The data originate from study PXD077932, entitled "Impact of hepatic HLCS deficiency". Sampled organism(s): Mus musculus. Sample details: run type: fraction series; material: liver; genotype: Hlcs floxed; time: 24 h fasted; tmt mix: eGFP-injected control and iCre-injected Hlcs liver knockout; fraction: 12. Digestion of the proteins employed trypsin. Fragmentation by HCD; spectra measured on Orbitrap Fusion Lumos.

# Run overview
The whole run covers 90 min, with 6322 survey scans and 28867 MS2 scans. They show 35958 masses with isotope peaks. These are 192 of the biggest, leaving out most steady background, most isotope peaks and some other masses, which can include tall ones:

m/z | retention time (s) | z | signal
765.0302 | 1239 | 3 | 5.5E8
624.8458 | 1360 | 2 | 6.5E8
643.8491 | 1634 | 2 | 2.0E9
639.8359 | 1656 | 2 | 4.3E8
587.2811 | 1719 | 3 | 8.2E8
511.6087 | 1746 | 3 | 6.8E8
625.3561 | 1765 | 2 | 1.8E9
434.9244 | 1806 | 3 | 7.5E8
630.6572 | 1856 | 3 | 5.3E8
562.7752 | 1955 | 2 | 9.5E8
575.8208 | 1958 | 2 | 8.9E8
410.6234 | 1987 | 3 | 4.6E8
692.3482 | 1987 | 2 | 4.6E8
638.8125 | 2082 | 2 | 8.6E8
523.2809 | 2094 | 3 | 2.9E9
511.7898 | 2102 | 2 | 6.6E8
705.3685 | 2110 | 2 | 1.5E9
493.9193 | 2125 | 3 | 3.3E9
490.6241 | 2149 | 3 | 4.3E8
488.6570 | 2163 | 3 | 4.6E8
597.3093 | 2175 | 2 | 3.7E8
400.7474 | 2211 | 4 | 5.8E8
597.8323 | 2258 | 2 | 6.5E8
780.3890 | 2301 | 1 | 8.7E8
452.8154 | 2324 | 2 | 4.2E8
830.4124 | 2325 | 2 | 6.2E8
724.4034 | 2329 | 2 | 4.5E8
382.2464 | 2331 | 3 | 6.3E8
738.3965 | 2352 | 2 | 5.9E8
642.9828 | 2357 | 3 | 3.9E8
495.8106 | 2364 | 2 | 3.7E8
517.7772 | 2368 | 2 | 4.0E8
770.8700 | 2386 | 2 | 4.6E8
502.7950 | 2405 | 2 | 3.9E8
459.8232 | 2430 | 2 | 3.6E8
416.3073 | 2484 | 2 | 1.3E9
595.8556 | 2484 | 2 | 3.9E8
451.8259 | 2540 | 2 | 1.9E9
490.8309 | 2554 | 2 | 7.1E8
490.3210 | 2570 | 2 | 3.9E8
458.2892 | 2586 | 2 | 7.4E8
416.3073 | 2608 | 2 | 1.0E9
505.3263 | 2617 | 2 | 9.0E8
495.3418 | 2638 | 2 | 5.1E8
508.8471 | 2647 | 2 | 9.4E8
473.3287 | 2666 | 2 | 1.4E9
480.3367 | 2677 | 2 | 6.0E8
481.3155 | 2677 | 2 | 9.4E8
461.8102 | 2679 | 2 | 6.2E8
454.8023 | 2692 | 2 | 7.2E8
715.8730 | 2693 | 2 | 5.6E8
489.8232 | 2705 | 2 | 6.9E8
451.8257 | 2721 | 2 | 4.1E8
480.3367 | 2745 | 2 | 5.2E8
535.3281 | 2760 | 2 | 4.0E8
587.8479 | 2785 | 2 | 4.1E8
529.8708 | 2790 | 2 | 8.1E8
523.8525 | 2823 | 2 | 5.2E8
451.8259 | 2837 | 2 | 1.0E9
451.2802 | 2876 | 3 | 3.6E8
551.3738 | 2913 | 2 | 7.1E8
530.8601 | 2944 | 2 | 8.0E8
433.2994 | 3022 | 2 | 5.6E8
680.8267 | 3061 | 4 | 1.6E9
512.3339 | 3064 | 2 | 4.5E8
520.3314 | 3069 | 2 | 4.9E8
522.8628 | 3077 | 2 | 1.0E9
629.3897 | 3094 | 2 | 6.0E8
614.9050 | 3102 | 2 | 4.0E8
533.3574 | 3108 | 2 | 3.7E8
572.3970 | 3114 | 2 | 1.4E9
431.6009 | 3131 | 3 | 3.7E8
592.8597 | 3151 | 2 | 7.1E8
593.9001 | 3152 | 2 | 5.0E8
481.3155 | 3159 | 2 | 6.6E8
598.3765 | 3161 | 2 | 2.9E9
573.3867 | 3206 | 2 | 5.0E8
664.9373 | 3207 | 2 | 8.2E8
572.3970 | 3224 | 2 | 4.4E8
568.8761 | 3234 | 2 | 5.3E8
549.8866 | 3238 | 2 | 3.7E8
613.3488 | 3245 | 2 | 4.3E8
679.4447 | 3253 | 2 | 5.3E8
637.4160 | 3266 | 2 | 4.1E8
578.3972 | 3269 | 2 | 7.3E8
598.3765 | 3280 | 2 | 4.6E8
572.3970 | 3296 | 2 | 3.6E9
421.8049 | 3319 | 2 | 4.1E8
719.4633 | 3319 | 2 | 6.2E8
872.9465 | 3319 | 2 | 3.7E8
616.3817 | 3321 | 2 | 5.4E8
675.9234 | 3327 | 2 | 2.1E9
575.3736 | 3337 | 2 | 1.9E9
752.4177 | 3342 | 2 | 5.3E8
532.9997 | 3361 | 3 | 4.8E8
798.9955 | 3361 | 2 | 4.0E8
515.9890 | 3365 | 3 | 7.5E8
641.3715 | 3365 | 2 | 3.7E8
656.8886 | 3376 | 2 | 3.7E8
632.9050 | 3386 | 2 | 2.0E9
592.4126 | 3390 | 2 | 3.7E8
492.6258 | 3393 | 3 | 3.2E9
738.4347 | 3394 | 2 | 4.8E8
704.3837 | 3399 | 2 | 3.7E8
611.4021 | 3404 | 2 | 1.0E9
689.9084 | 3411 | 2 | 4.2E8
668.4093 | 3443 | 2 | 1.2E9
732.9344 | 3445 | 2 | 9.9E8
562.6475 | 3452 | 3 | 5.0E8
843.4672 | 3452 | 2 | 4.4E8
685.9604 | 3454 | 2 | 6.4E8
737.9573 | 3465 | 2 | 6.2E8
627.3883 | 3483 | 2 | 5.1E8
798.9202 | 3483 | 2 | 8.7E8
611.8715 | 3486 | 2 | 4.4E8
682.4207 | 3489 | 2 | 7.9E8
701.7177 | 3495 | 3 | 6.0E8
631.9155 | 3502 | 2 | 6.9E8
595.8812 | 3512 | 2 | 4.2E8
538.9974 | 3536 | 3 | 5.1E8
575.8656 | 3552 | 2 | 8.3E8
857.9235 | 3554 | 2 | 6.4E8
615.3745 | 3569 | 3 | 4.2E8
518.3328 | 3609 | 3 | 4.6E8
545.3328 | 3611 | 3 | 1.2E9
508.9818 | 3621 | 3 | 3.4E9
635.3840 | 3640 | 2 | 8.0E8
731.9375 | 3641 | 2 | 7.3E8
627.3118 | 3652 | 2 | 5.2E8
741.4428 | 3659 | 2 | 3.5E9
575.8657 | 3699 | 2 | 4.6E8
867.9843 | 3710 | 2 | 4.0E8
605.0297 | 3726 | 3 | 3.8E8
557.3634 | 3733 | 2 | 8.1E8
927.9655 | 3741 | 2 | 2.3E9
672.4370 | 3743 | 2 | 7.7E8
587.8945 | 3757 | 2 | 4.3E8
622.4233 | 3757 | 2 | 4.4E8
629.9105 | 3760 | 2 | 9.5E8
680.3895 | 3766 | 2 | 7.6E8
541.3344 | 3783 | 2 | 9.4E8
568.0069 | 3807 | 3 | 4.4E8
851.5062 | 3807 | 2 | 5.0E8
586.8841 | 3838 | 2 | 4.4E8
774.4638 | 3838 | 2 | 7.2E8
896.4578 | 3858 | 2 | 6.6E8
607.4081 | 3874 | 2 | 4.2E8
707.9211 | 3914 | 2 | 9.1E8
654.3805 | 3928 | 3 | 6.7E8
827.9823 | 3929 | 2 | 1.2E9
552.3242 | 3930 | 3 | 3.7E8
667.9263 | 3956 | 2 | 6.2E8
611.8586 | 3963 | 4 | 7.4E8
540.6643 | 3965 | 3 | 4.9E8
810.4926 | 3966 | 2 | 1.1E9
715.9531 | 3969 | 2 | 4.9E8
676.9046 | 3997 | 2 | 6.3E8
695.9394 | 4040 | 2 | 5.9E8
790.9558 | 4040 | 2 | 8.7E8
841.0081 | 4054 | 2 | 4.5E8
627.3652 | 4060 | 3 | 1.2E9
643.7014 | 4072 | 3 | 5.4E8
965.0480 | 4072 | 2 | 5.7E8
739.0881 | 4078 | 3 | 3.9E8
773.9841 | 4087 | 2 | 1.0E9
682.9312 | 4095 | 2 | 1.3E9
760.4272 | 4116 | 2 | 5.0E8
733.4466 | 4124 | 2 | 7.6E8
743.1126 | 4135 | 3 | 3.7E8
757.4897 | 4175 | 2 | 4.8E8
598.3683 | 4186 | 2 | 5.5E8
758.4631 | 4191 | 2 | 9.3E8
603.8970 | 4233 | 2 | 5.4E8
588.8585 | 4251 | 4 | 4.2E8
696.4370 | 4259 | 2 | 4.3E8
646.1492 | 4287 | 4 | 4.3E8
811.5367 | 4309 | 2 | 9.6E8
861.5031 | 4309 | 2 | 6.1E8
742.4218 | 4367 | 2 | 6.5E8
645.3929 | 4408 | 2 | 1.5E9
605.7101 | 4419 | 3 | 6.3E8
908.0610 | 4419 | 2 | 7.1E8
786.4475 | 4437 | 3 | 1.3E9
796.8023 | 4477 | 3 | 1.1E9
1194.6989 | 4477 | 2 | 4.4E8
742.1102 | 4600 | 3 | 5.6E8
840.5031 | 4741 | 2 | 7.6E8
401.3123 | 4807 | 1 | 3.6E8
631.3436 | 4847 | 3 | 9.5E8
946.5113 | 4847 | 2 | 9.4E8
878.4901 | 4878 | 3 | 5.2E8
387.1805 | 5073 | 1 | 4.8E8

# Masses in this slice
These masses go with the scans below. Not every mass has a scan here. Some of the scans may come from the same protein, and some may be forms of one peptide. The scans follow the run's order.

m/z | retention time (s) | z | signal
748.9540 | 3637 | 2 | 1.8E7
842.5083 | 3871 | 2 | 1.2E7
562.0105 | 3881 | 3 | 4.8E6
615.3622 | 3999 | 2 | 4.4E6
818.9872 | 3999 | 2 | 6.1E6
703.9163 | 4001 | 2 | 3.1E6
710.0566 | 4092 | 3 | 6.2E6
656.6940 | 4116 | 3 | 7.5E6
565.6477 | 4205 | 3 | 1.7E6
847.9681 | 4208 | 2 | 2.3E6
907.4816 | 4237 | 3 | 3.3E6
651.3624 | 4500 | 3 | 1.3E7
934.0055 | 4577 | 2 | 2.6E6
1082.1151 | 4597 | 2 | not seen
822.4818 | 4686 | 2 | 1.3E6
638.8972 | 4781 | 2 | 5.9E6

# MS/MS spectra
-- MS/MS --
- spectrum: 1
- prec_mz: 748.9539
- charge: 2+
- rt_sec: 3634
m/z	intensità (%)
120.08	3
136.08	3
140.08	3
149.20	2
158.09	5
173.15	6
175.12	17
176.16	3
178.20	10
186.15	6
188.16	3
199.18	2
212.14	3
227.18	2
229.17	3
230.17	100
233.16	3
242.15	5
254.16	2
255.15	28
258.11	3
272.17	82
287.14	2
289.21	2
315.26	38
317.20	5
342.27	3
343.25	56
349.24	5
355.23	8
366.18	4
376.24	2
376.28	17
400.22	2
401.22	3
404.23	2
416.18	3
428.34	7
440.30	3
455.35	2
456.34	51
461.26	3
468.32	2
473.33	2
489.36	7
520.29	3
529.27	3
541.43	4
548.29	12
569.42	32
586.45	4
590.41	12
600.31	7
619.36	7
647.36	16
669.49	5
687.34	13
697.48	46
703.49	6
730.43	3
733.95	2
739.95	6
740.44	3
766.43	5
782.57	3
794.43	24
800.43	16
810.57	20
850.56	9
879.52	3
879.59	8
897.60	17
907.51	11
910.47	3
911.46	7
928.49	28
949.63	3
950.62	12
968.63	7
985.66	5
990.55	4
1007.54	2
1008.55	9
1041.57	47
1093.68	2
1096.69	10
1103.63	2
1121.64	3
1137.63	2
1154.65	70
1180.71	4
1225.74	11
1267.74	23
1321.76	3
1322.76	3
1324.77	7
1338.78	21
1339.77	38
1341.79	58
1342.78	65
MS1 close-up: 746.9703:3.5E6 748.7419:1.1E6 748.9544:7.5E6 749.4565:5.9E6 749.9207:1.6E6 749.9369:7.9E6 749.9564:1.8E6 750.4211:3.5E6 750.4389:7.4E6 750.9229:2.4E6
Proposed sequence: [+229.1629]-IIIQLSAQEPR
Posterior probability: 0.99
Source protein: Alpha-mannosidase 2 (Man2a1, P27046)
Matched peaks:
158.09,y1-NH3
175.12,y1
199.18,internal-II-CO
227.18,internal-II
230.17,intact tag
242.15,internal-IQ
254.16,y2-H2O
255.15,y2-NH3
258.11,internal-QE
272.17,y2
287.14,internal-SAQ
315.26,a1
343.25,b1
355.23,internal-IIQ
400.22,internal-QLSA
401.22,y3
416.18,internal-SAQE
428.34,a2
456.34,b2
468.32,internal-IIQL
529.27,y4
541.43,a3
569.42,b3
600.31,y5
669.49,a4
687.34,y6
697.48,b4
739.95,precursor-H2O^2
740.44,precursor-NH3^2
782.57,a5
800.43,y7
810.57,b5
879.59,b6-H2O
897.60,b6
910.47,y8-H2O
911.46,y8-NH3
928.49,y8
950.62,b7-H2O
968.63,b7
1041.57,y9
1096.69,b8
1137.63,y10-NH3
1154.65,y10
1225.74,b9

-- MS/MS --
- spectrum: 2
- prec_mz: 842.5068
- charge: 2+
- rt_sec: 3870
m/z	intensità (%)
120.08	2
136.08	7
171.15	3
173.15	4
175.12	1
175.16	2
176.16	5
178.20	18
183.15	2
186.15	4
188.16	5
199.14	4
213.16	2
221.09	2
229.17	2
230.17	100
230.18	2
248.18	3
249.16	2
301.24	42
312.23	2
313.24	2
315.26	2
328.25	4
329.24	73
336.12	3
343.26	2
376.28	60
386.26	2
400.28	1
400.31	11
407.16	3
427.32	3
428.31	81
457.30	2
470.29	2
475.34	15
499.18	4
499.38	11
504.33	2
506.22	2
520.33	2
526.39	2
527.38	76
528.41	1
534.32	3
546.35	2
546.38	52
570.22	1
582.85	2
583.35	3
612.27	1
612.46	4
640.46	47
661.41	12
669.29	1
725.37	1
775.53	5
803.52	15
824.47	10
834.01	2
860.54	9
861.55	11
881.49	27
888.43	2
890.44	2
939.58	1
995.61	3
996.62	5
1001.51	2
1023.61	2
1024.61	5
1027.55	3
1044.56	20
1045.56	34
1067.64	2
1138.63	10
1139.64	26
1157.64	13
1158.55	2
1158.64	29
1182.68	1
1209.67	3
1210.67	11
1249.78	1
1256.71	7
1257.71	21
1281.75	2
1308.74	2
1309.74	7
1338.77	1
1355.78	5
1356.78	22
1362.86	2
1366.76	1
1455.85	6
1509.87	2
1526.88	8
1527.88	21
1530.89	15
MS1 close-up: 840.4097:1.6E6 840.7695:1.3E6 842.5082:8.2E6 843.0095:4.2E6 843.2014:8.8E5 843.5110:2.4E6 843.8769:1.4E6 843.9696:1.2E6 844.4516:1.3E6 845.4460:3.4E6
Proposed sequence: [+229.1629]-VVVLYGYDAVK[+229.1629]
Posterior probability: 0.99
Source protein: Cytochrome P450 2A12 (Cyp2a12, P56593)
Matched peaks:
136.08,imm(Y)
171.15,internal-VV-CO
199.14,internal-VV
213.16,internal-VL
221.09,internal-YG
230.17,intact tag
301.24,a1
312.23,internal-VVL
329.24,b1
336.12,internal-GYD
376.28,y1
400.31,a2
407.16,internal-GYDA
428.31,b2
475.34,y2
499.18,internal-YGYD
499.38,a3
527.38,b3
546.38,y3
612.46,a4
640.46,b4
661.41,y4
775.53,a5
803.52,b5
824.47,y5
860.54,b6
881.49,y6
995.61,a7
1023.61,b7
1044.56,y7
1138.63,b8
1139.64,y8-H2O
1157.64,y8
1209.67,b9
1256.71,y9
1308.74,b10
1355.78,y10

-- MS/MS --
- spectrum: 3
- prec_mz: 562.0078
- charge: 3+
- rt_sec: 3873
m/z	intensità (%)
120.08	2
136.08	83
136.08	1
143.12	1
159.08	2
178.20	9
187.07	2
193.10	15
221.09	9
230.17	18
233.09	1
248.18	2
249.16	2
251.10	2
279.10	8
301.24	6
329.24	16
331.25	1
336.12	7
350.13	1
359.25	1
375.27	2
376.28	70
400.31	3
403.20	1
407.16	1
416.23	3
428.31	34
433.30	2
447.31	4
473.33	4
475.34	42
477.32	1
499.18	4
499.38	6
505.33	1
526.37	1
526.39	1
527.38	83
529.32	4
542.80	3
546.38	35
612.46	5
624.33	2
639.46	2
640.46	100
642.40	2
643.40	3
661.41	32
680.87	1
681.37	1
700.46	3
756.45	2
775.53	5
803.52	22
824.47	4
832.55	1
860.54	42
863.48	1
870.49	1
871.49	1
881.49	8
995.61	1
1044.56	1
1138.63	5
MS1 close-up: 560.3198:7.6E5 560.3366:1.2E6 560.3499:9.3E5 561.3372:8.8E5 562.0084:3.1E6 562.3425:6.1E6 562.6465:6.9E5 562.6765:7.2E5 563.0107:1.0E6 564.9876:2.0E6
Same neutral mass as scan 2, in a different charge state and at about the same time. Recurring here: scan 2's b8, y1, y2, y3, y4, y5, y6 and y7.
Proposed sequence: [+229.1629]-VVVLYGYDAVK[+229.1629]
Posterior probability: 0.99
Source protein: Cytochrome P450 2A12 (Cyp2a12, P56593)
Matched peaks:
136.08,imm(Y)
159.08,internal-DA-CO
187.07,internal-DA
193.10,internal-YG-CO
221.09,internal-YG
230.17,intact tag
251.10,internal-YD-CO
279.10,internal-YD
301.24,a1
329.24,b1
336.12,internal-GYD
350.13,internal-YDA
359.25,y1-NH3
376.28,y1
400.31,a2
407.16,internal-GYDA
428.31,b2
475.34,y2
499.18,internal-YGYD
499.38,a3
527.38,b3
546.38,y3
612.46,a4
640.46,b4
643.40,y4-H2O
661.41,y4
775.53,a5
803.52,b5
824.47,y5
832.55,a6
860.54,b6
863.48,y6-H2O
881.49,y6
1044.56,y7
1138.63,b8

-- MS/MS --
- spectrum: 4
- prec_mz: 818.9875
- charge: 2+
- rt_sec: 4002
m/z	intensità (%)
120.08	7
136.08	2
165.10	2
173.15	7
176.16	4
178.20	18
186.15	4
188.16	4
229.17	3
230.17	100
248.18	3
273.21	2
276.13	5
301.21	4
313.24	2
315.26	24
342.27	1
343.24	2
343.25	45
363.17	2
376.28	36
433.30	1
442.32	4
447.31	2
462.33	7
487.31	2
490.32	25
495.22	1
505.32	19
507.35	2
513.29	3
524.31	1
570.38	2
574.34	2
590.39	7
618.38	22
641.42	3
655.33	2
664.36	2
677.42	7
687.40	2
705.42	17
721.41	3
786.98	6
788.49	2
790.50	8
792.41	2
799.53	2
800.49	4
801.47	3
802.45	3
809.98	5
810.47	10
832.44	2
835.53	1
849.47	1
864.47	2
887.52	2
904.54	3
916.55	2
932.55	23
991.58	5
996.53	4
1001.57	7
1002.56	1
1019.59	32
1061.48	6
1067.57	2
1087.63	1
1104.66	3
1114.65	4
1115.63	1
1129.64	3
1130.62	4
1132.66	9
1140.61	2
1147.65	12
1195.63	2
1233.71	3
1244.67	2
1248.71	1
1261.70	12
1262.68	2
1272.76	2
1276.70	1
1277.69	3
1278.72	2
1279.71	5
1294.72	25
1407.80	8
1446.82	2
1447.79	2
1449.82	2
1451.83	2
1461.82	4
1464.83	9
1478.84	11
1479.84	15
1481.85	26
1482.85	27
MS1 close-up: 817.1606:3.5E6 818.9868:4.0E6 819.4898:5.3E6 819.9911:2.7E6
Proposed sequence: [+229.1629]-LFQSLNSLEK[+229.1629]
Posterior probability: 0.99
Source protein: Alpha-mannosidase 2 (Man2a1, P27046)
Matched peaks:
120.08,imm(F)
230.17,intact tag
276.13,internal-FQ
315.26,a1
343.25,b1
363.17,internal-FQS
376.28,y1
462.33,a2
487.31,y2-H2O
490.32,b2
505.32,y2
590.39,a3
618.38,b3
677.42,a4
687.40,b4-H2O
705.42,b4
800.49,b5-H2O
801.47,b5-NH3
802.45,y5-NH3
809.98,precursor-H2O^2
810.47,precursor-NH3^2
904.54,a6
932.55,b6
1001.57,b7-H2O
1104.66,a8
1114.65,b8-H2O
1115.63,b8-NH3
1129.64,y8-H2O
1130.62,y8-NH3
1132.66,b8
1147.65,y8
1233.71,a9
1244.67,b9-NH3
1261.70,b9
1276.70,y9-H2O
1277.69,y9-NH3
1294.72,y9

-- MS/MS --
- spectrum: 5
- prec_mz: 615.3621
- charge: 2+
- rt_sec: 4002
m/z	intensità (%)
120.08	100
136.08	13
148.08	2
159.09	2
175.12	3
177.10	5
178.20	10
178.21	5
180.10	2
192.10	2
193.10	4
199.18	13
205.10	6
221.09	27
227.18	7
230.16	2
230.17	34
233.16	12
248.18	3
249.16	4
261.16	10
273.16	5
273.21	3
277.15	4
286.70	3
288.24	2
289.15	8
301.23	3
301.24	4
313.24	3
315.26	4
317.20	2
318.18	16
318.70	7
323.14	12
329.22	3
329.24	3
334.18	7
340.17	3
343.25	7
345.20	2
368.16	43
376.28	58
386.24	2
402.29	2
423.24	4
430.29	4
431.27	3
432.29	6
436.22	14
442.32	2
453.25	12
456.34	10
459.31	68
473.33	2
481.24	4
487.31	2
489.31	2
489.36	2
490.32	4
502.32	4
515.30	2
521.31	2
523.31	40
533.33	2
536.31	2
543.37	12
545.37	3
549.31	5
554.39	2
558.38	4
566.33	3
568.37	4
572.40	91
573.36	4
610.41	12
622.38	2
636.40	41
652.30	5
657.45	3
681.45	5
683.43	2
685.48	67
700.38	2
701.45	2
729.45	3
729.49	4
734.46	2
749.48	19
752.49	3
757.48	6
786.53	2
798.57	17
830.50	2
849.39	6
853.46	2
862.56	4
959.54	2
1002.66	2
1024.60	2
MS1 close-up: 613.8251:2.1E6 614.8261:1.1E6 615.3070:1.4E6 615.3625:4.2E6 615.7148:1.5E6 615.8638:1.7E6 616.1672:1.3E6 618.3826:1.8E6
Proposed sequence: YGFLLLM[+15.9949]K[+229.1629]
Posterior probability: 0.99
Source protein: Cytochrome P450 2A12 (Cyp2a12, P56593) (or a close relative)
Matched peaks:
120.08,imm(F)
136.08,imm(Y)
193.10,a2
221.09,b2
230.17,intact tag
318.18,internal-GFL
340.17,a3
368.16,b3
376.28,y1
431.27,internal-GFLL
453.25,a4
459.31,y2-CH4SO
481.24,b4
523.31,y2
572.40,y3-CH4SO
636.40,y3
685.48,y4-CH4SO
749.48,y4
798.57,y5-CH4SO
862.56,y5
1002.66,y7-CH4SO

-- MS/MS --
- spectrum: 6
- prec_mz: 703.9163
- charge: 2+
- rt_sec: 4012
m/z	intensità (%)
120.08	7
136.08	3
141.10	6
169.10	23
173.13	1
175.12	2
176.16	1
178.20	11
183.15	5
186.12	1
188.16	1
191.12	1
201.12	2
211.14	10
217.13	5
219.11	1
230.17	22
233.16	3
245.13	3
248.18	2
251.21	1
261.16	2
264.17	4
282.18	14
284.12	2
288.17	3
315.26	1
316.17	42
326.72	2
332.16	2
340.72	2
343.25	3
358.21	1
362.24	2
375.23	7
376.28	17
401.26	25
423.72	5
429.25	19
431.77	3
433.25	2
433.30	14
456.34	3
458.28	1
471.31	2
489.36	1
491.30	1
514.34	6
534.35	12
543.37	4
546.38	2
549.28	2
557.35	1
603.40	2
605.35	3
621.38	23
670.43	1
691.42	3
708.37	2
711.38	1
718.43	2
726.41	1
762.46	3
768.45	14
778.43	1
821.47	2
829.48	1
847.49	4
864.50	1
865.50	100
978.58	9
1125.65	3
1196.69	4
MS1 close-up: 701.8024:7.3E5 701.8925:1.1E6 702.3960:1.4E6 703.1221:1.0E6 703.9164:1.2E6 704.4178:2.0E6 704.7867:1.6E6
Proposed sequence: IPAFLPFSTGK[+229.1629]
Posterior probability: 0.99
Source protein: Cytochrome P450 2A12 (Cyp2a12, P56593)
Matched peaks:
120.08,imm(F)
141.10,internal-PA-CO
169.10,internal-PA
183.15,a2
191.12,internal-AF-CO
211.14,b2
217.13,internal-PF-CO
219.11,internal-AF
230.17,intact tag
233.16,internal-FL-CO
245.13,internal-PF
261.16,internal-FL
264.17,b3-H2O
282.18,b3
316.17,internal-PAF
332.16,internal-PFS
358.21,internal-FLP
376.28,y1
401.26,a4
429.25,b4
433.25,y6^2
433.30,y2
534.35,y3
621.38,y4
768.45,y5
847.49,y6-H2O
865.50,y6
978.58,y7
1125.65,y8
1196.69,y9

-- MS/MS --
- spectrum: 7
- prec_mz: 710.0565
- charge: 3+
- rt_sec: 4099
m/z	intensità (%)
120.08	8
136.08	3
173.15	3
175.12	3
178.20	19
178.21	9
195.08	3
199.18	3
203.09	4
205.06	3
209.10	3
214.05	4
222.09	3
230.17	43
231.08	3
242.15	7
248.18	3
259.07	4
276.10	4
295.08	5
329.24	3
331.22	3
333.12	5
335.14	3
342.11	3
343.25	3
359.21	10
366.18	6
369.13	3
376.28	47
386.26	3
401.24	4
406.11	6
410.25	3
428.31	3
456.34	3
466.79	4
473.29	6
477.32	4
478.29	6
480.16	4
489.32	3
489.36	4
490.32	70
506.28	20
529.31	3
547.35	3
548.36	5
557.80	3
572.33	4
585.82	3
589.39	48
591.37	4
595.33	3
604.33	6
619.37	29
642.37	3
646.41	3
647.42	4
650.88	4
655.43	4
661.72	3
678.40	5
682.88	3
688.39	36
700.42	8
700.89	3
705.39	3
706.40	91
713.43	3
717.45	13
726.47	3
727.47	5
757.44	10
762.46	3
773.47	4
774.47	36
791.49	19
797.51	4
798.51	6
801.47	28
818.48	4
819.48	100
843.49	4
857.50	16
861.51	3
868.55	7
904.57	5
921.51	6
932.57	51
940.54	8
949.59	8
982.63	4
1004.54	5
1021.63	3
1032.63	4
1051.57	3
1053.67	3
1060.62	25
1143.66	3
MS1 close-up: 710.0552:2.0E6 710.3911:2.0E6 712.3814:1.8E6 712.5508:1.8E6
Proposed sequence: [+229.1629]-EFLSLLQM[+15.9949]M[+15.9949]GQVNK[+229.1629]
Posterior probability: 0.99
Source protein: Cytochrome P450 2A12 (Cyp2a12, P56593)
Matched peaks:
120.08,imm(F)
205.06,internal-M[+15.9949]G
230.17,intact tag
242.15,internal-LQ
276.10,internal-QM[+15.9949]
295.08,internal-M[+15.9949]M[+15.9949]
331.22,a1
333.12,internal-M[+15.9949]GQ
359.21,b1
376.28,y1
473.29,y2-NH3
478.29,a2
480.16,internal-QM[+15.9949]M[+15.9949]G
490.32,y2
506.28,b2
589.39,y3
591.37,a3
619.37,b3
678.40,a4
688.39,b4-H2O
700.42,y4-NH3
706.40,b4
717.45,y4
757.44,y5-NH3
774.47,y5
791.49,a5
801.47,b5-H2O
819.48,b5
857.50,y6-CH4SO
904.57,a6
921.51,y6
932.57,b6
1004.54,y7-CH4SO
1032.63,a7
1060.62,b7
1143.66,b8-CH4SO

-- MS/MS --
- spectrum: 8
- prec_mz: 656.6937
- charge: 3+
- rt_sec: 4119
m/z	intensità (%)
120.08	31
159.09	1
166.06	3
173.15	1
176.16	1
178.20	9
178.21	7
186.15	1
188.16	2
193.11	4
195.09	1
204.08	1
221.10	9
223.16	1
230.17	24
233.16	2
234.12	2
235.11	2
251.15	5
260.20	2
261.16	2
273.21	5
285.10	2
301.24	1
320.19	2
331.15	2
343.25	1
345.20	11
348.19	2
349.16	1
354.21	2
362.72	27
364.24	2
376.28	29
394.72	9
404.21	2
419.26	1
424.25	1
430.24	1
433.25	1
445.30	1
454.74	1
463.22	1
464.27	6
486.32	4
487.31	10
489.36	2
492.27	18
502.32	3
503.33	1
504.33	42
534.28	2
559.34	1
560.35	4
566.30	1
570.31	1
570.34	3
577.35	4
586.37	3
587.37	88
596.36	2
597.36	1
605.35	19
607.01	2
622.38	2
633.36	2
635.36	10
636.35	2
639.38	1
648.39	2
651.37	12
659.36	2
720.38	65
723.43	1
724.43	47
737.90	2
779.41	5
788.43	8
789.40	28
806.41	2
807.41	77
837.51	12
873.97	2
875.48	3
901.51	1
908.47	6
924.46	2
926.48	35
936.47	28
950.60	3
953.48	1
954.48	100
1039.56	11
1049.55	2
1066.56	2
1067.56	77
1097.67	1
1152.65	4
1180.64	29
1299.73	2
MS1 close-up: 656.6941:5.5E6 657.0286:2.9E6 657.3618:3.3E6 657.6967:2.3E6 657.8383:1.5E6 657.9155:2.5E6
Proposed sequence: [+229.1629]-DFIDSFLIHM[+15.9949]QK[+229.1629]
Posterior probability: 0.99
Source protein: Cytochrome P450 2A12 (Cyp2a12, P56593)
Matched peaks:
120.08,imm(F)
223.16,internal-IH-CO
230.17,intact tag
233.16,internal-FI-CO
235.11,internal-SF
251.15,internal-IH
261.16,internal-FI
285.10,internal-HM[+15.9949]
345.20,b1
348.19,internal-SFL
362.72,y4-CH4SO^2
364.24,internal-LIH
376.28,y1
394.72,y4^2
463.22,internal-FIDS
464.27,a2
486.32,y2-H2O
487.31,y2-NH3
492.27,b2
504.33,y2
577.35,a3
587.37,y3-CH4SO
605.35,b3
633.36,y3-H2O
635.36,precursor-CH4SO^3
651.37,y3
659.36,b9^2
720.38,b4
724.43,y4-CH4SO
779.41,a5
788.43,y4
789.40,b5-H2O
807.41,b5
837.51,y5-CH4SO
901.51,y5
926.48,a6
936.47,b6-H2O
950.60,y6-CH4SO
954.48,b6
1039.56,a7
1049.55,b7-H2O
1067.56,b7
1097.67,y7-CH4SO
1152.65,a8
1180.64,b8
1299.73,y9-CH4SO

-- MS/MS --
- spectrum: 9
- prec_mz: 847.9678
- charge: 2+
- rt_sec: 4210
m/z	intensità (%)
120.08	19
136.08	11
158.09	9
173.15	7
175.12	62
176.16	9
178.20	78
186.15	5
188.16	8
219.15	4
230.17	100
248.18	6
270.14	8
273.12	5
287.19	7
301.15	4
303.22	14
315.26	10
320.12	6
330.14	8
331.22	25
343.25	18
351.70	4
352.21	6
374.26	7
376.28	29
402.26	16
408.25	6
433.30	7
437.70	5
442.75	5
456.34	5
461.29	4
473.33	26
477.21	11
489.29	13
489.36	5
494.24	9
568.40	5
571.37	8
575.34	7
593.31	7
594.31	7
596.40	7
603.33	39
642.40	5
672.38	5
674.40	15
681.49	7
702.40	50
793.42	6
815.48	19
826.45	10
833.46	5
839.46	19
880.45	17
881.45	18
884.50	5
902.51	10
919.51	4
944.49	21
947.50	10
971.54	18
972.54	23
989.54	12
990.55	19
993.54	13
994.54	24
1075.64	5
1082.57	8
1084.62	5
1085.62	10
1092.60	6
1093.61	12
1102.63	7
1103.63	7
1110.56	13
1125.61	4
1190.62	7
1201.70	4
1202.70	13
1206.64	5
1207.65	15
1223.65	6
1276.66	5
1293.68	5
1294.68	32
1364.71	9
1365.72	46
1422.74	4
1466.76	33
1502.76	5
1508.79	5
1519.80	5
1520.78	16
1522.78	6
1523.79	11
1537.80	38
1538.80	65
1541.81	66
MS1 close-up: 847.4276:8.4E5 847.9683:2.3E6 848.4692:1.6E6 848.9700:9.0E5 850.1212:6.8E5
Proposed sequence: [+229.1629]-TASNVISSIVFGDR
Posterior probability: 0.99
Source protein: Cytochrome P450 2A12 (Cyp2a12, P56593)
Matched peaks:
120.08,imm(F)
158.09,y1-NH3
175.12,y1
230.17,intact tag
273.12,y2-NH3
301.15,internal-SNV
303.22,a1
320.12,internal-FGD
330.14,y3-NH3
331.22,b1
374.26,a2
402.26,b2
461.29,a3
477.21,y4-NH3
489.29,b3
494.24,y4
575.34,a4
593.31,y5
603.33,b4
674.40,a5
702.40,b5
793.42,y7
815.48,b6
880.45,y8
881.45,y8 13C
884.50,b7-H2O
902.51,b7
971.54,b8-H2O
989.54,b8
993.54,y9
1084.62,b9-H2O
1092.60,y10
1102.63,b9
1103.63,b9 13C
1201.70,b10
1206.64,y11
1276.66,y12-NH3
1293.68,y12
1364.71,y13

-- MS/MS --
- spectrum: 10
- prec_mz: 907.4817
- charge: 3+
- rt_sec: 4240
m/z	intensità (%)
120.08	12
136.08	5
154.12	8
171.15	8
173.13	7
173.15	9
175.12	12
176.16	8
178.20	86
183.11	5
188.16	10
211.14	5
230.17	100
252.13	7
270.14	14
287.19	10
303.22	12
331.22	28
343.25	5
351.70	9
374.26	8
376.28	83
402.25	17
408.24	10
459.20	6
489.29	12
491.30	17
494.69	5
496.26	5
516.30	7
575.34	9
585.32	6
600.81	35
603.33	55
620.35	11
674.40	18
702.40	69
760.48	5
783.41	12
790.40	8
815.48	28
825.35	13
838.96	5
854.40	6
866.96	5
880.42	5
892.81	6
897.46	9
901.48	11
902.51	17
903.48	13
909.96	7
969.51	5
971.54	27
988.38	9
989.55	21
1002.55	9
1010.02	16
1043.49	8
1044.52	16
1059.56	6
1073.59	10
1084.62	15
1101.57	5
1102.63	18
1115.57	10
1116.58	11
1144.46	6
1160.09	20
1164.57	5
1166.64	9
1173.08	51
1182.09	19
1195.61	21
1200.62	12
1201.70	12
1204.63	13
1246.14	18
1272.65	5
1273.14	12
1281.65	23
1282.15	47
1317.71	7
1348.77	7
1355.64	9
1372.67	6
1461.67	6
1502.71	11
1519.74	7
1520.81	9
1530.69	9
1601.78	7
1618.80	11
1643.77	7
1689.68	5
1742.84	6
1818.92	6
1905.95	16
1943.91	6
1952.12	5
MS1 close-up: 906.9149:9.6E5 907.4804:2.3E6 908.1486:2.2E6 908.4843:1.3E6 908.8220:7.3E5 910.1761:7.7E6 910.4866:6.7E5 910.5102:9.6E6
Compared with scan 9, this peptide measures about 1025.50 Da heavier. Recurring here: scan 9's b3, b4, b5, b6, b7, b8, b9 and b10. Moved by the same mass: that scan's y1 to 1200.62 (y7 here), y4 to 1519.74 (y10 here), y5 to 1618.80 (y11 here), y7 to 1818.92 (y13 here), y8 to 1905.95 (y14 here).
Proposed sequence: [+229.1629]-TASNVISSIVFGDRFNYEDK[+229.1629]
Posterior probability: 0.99
Source protein: Cytochrome P450 2A12 (Cyp2a12, P56593)
Matched peaks:
120.08,imm(F)
136.08,imm(Y)
230.17,intact tag
303.22,a1
331.22,b1
374.26,a2
376.28,y1
402.25,b2
489.29,b3
491.30,y2
575.34,a4
585.32,b4-H2O
600.81,y7^2
603.33,b4
620.35,y3
674.40,a5
702.40,b5
783.41,y4
815.48,b6
838.96,b14^2
880.42,y5-NH3
897.46,y5
901.48,precursor-H2O^3
902.51,b7
903.48,b15-H2O^2
909.96,y13^2
969.51,b16^2
971.54,b8-H2O
989.55,b8
1010.02,y15^2
1044.52,y6
1059.56,y16^2
1084.62,b9-H2O
1102.63,b9
1115.57,b18^2
1116.58,y17^2
1160.09,y18^2
1164.57,b19-NH3^2
1173.08,b19^2
1195.61,y19^2
1200.62,y7
1201.70,b10
1348.77,b11
1355.64,y9-NH3
1372.67,y9
1502.71,y10-NH3
1519.74,y10
1520.81,b13
1601.78,y11-NH3
1618.80,y11
1818.92,y13
1905.95,y14

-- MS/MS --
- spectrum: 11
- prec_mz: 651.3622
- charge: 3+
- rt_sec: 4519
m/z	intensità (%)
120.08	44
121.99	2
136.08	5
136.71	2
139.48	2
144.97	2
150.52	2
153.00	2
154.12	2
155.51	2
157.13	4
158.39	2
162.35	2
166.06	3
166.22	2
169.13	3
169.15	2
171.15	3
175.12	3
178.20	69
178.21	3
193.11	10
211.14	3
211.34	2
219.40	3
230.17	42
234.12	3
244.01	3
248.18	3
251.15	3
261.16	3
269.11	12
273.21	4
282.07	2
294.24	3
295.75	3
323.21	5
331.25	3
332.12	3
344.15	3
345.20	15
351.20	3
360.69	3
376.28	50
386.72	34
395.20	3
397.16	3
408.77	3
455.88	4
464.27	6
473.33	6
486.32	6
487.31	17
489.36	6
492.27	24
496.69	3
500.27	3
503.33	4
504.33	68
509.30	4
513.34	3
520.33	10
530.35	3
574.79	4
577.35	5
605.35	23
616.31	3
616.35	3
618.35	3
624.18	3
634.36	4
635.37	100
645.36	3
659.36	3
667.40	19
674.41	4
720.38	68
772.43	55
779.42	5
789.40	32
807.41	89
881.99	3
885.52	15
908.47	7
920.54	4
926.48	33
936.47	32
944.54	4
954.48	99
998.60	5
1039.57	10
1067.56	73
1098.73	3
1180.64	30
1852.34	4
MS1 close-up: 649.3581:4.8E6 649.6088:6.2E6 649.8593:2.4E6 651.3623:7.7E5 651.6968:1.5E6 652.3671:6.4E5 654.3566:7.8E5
Against scan 8, the neutral mass is about 15.99 Da lighter. Recurring here: that scan's b4, b5, b6, b7, b8, b9^2, y1 and y2. Moved by the same mass, divided by the ion's charge: that scan's y3 to 635.37, y4 to 772.43, y4^2 to 386.72, y5 to 885.52.
Proposed sequence: [+229.1629]-DFIDSFLIHMQK[+229.1629]
Posterior probability: 0.99
Source protein: Cytochrome P450 2A12 (Cyp2a12, P56593)
Matched peaks:
120.08,imm(F)
230.17,intact tag
251.15,internal-IH
261.16,internal-FI
269.11,internal-HM
345.20,b1
376.28,y1
386.72,y4^2
397.16,internal-HMQ
464.27,a2
486.32,y2-H2O
487.31,y2-NH3
492.27,b2
504.33,y2
577.35,a3
605.35,b3
618.35,y3-NH3
635.37,y3
645.36,precursor-H2O^3
659.36,b9^2
720.38,b4
772.43,y4
779.42,a5
789.40,b5-H2O
807.41,b5
885.52,y5
926.48,a6
936.47,b6-H2O
954.48,b6
998.60,y6
1039.57,a7
1067.56,b7
1180.64,b8

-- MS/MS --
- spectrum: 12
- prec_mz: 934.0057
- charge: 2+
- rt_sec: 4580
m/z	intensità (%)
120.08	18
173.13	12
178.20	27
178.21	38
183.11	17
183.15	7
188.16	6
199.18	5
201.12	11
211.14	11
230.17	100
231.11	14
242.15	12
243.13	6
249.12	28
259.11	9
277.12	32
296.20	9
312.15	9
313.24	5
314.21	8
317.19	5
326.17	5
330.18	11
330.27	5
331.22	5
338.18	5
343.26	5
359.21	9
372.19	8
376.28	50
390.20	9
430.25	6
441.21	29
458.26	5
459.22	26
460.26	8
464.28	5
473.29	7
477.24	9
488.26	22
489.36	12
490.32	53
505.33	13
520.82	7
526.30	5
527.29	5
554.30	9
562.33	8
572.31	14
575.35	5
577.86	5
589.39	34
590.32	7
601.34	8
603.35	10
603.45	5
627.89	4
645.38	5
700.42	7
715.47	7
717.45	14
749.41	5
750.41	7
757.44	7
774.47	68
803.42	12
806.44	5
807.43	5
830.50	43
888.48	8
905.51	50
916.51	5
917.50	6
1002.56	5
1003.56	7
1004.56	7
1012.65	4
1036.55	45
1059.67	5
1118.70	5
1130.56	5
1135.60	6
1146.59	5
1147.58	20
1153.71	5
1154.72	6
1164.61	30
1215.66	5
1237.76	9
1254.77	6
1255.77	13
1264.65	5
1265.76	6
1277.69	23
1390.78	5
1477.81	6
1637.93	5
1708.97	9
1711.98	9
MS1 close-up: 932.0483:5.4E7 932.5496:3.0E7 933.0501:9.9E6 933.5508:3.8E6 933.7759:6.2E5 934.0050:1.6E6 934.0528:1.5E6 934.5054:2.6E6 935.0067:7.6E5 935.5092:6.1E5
Relative to scan 7, the neutral mass is about 261.15 Da lighter. Recurring here: scan 7's y1, y2, y3, y4 and y5.
Proposed sequence: EFLSLLQMMGQVNK[+229.1629]
Posterior probability: 0.99
Source protein: Cytochrome P450 2A12 (Cyp2a12, P56593)
Matched peaks:
120.08,imm(F)
173.13,internal-LS-CO
183.11,internal-LS-H2O
201.12,internal-LS
230.17,intact tag
242.15,internal-LQ
249.12,a2
259.11,b2-H2O
277.12,b2
296.20,internal-LSL-H2O
314.21,internal-LSL
372.19,b3-H2O
376.28,y1
390.20,b3
459.22,b4-H2O
473.29,y2-NH3
477.24,b4
490.32,y2
572.31,b5-H2O
589.39,y3
590.32,b5
700.42,y4-NH3
717.45,y4
757.44,y5-NH3
774.47,y5
888.48,y6-NH3
905.51,y6
1036.55,y7
1147.58,y8-NH3
1164.61,y8
1277.69,y9
1390.78,y10
1477.81,y11

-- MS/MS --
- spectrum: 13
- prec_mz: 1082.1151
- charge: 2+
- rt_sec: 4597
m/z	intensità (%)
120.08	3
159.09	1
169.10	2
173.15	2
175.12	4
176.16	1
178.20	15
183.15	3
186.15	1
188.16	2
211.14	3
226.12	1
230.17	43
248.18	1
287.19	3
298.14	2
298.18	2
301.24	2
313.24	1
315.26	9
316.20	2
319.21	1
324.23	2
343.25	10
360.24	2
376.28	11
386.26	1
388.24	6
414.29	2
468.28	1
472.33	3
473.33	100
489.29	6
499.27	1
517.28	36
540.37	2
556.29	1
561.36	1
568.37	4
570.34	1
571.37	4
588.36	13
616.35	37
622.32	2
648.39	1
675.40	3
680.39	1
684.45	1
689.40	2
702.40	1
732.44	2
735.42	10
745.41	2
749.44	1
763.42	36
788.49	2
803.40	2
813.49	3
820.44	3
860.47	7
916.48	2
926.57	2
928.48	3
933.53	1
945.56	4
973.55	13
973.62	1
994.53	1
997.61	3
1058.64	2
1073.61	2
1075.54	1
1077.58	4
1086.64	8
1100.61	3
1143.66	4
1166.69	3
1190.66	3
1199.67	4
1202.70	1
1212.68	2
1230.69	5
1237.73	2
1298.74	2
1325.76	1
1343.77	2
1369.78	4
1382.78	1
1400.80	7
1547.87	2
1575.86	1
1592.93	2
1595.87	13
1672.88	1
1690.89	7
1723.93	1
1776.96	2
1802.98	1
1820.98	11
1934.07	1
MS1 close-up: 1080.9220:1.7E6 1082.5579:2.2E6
Proposed sequence: [+229.1629]-GTEVFPILGSLMTDPK[+229.1629]
Posterior probability: 0.99
Source protein: Cytochrome P450 2A12 (Cyp2a12, P56593)
Matched peaks:
120.08,imm(F)
183.15,internal-PI-CO
211.14,internal-PI
230.17,intact tag
287.19,b1
324.23,internal-PIL
360.24,a2
376.28,y1
388.24,b2
468.28,internal-PILGS
473.33,y2
489.29,a3
499.27,b3-H2O
517.28,b3
570.34,y3-H2O
588.36,y3
616.35,b4
689.40,y4
735.42,a5
745.41,b5-H2O
763.42,b5
820.44,y5
860.47,b6
933.53,y6
945.56,a7
973.55,b7
1058.64,a8
1077.58,y8
1086.64,b8
1143.66,b9
1190.66,y9
1202.70,a10
1212.68,b10-H2O
1230.69,b10
1325.76,b11-H2O
1343.77,b11
1382.78,y11-H2O
1400.80,y11
1547.87,y12
1575.86,b13
1672.88,b14-H2O
1690.89,b14

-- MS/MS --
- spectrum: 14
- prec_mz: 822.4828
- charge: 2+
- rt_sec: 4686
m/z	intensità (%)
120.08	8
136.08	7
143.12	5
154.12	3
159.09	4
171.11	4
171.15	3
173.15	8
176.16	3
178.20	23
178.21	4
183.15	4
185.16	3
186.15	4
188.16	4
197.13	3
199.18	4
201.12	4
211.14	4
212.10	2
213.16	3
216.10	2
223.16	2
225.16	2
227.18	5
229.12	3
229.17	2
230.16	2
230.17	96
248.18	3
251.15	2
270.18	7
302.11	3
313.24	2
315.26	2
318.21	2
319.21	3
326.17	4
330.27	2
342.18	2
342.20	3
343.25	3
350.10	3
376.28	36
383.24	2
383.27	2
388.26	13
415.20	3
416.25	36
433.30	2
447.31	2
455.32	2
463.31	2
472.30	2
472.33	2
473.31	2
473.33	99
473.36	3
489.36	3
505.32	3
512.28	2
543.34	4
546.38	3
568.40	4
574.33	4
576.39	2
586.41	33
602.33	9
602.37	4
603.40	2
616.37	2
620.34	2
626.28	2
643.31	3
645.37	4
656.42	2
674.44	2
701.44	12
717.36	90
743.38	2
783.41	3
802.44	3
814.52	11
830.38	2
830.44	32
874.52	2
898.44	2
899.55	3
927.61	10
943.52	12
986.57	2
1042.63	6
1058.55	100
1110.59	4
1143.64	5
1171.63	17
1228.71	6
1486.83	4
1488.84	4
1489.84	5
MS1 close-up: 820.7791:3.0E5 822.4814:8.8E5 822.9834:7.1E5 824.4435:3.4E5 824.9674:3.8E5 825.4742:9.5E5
Proposed sequence: [+229.1629]-WWDIIDIPK[+229.1629]
Posterior probability: 0.99
Source protein: Alpha-mannosidase 2 (Man2a1, P27046)
Matched peaks:
159.09,imm(W)
183.15,internal-IP-CO
199.18,internal-II-CO
201.12,internal-DI-CO
211.14,internal-IP
227.18,internal-II
229.12,internal-DI
230.17,intact tag
302.11,internal-WD
326.17,internal-DIP
342.20,internal-DII
376.28,y1
388.26,a1
415.20,internal-WDI
416.25,b1
455.32,y2-H2O
473.33,y2
568.40,y3-H2O
574.33,a2
586.41,y3
602.33,b2
701.44,y4
717.36,b3
802.44,a4
814.52,y5
830.44,b4
927.61,y6
943.52,b5
1042.63,y7
1058.55,b6
1143.64,a7
1171.63,b7
1228.71,y8

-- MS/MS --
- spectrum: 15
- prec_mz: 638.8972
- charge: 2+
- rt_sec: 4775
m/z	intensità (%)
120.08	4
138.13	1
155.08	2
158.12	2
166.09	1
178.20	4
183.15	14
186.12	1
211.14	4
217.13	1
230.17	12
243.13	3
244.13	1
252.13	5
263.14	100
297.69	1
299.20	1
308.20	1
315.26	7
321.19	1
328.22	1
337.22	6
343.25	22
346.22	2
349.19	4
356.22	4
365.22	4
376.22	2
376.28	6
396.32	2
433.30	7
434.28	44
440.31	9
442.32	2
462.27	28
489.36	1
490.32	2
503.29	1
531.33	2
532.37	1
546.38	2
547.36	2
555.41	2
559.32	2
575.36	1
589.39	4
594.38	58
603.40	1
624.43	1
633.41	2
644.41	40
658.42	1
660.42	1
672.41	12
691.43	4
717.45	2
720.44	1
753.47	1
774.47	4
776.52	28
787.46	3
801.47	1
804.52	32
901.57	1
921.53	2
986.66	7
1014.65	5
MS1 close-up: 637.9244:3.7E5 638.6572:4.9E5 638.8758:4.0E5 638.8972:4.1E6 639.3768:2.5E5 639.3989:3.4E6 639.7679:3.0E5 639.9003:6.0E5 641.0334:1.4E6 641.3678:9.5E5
Proposed sequence: [+229.1629]-LPPGPIPLPF
Posterior probability: 0.99
Source protein: Cytochrome P450 2A12 (Cyp2a12, P56593)
Matched peaks:
120.08,imm(F)
155.08,internal-PG
166.09,y1
183.15,internal-PI-CO
211.14,internal-PI
230.17,intact tag
252.13,internal-PPG
263.14,y2
308.20,internal-PIP
315.26,a1
343.25,b1
349.19,internal-PPGP
365.22,internal-PGPI
376.22,y3
440.31,b2
462.27,internal-PPGPI
559.32,internal-PPGPIP
575.36,internal-PGPIPL
594.38,b4
691.43,b5
776.52,a6
804.52,b6
901.57,b7
986.66,a8
1014.65,b8

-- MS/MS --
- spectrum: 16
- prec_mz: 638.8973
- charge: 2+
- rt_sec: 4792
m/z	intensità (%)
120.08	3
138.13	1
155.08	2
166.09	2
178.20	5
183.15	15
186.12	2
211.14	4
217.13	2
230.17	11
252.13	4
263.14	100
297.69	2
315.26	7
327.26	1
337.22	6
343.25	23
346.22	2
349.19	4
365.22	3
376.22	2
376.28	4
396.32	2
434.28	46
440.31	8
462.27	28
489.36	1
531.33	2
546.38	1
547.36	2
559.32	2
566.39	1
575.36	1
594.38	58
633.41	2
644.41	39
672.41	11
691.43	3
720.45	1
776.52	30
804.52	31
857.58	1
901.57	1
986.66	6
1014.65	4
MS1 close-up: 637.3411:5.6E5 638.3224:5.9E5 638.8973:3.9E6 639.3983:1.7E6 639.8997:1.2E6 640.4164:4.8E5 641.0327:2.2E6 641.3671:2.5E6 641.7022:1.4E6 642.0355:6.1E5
Same precursor as scan 15 and at about the same time. Recurring here: scan 15's b4, b5, b6, b7, b8, y1, y2 and y3.
Proposed sequence: [+229.1629]-LPPGPIPLPF
Posterior probability: 0.99
Source protein: Cytochrome P450 2A12 (Cyp2a12, P56593)
Matched peaks:
120.08,imm(F)
155.08,internal-PG
166.09,y1
183.15,internal-PI-CO
211.14,internal-PI
230.17,intact tag
252.13,internal-PPG
263.14,y2
315.26,a1
343.25,b1
349.19,internal-PPGP
365.22,internal-PGPI
376.22,y3
440.31,b2
462.27,internal-PPGPI
559.32,internal-PPGPIP
566.39,a4
575.36,internal-PGPIPL
594.38,b4
691.43,b5
776.52,a6
804.52,b6
901.57,b7
986.66,a8
1014.65,b8

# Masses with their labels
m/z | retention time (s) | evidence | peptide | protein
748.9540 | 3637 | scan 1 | [+229.1629]-IIIQLSAQEPR | Man2a1
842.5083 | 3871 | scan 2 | [+229.1629]-VVVLYGYDAVK[+229.1629] | Cyp2a12
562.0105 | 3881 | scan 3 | [+229.1629]-VVVLYGYDAVK[+229.1629] | Cyp2a12
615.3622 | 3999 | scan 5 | YGFLLLM[+15.9949]K[+229.1629] | Cyp2a12 (or a close relative)
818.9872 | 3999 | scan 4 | [+229.1629]-LFQSLNSLEK[+229.1629] | Man2a1
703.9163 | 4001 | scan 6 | IPAFLPFSTGK[+229.1629] | Cyp2a12
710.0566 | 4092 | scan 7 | [+229.1629]-EFLSLLQM[+15.9949]M[+15.9949]GQVNK[+229.1629] | Cyp2a12
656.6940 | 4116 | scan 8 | [+229.1629]-DFIDSFLIHM[+15.9949]QK[+229.1629] | Cyp2a12
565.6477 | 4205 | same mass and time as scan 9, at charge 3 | [+229.1629]-TASNVISSIVFGDR | Cyp2a12
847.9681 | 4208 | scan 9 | [+229.1629]-TASNVISSIVFGDR | Cyp2a12
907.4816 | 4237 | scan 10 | [+229.1629]-TASNVISSIVFGDRFNYEDK[+229.1629] | Cyp2a12
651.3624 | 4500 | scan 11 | [+229.1629]-DFIDSFLIHMQK[+229.1629] | Cyp2a12
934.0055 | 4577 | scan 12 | EFLSLLQMMGQVNK[+229.1629] | Cyp2a12
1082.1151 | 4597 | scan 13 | [+229.1629]-GTEVFPILGSLMTDPK[+229.1629] | Cyp2a12
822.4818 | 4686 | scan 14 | [+229.1629]-WWDIIDIPK[+229.1629] | Man2a1
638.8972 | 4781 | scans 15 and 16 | [+229.1629]-LPPGPIPLPF | Cyp2a12

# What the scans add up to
- Scans 1, 4 and 14: 3 peptides of Alpha-mannosidase 2 (Man2a1, P27046). These scans cover residues 221-229, 587-596 and 638-648 of its 1150 residues.
- Scans 2, 3, 5, 6, 7, 8, 9, 10, 11, 12, 13, 15 and 16: 9 peptides of Cytochrome P450 2A12 (Cyp2a12, P56593). These scans cover residues 32-41, 77-87, 176-209, 265-276, 310-317, 386-401 and 424-434 of its 492 residues. 1 of the peptides could also come from a close relative.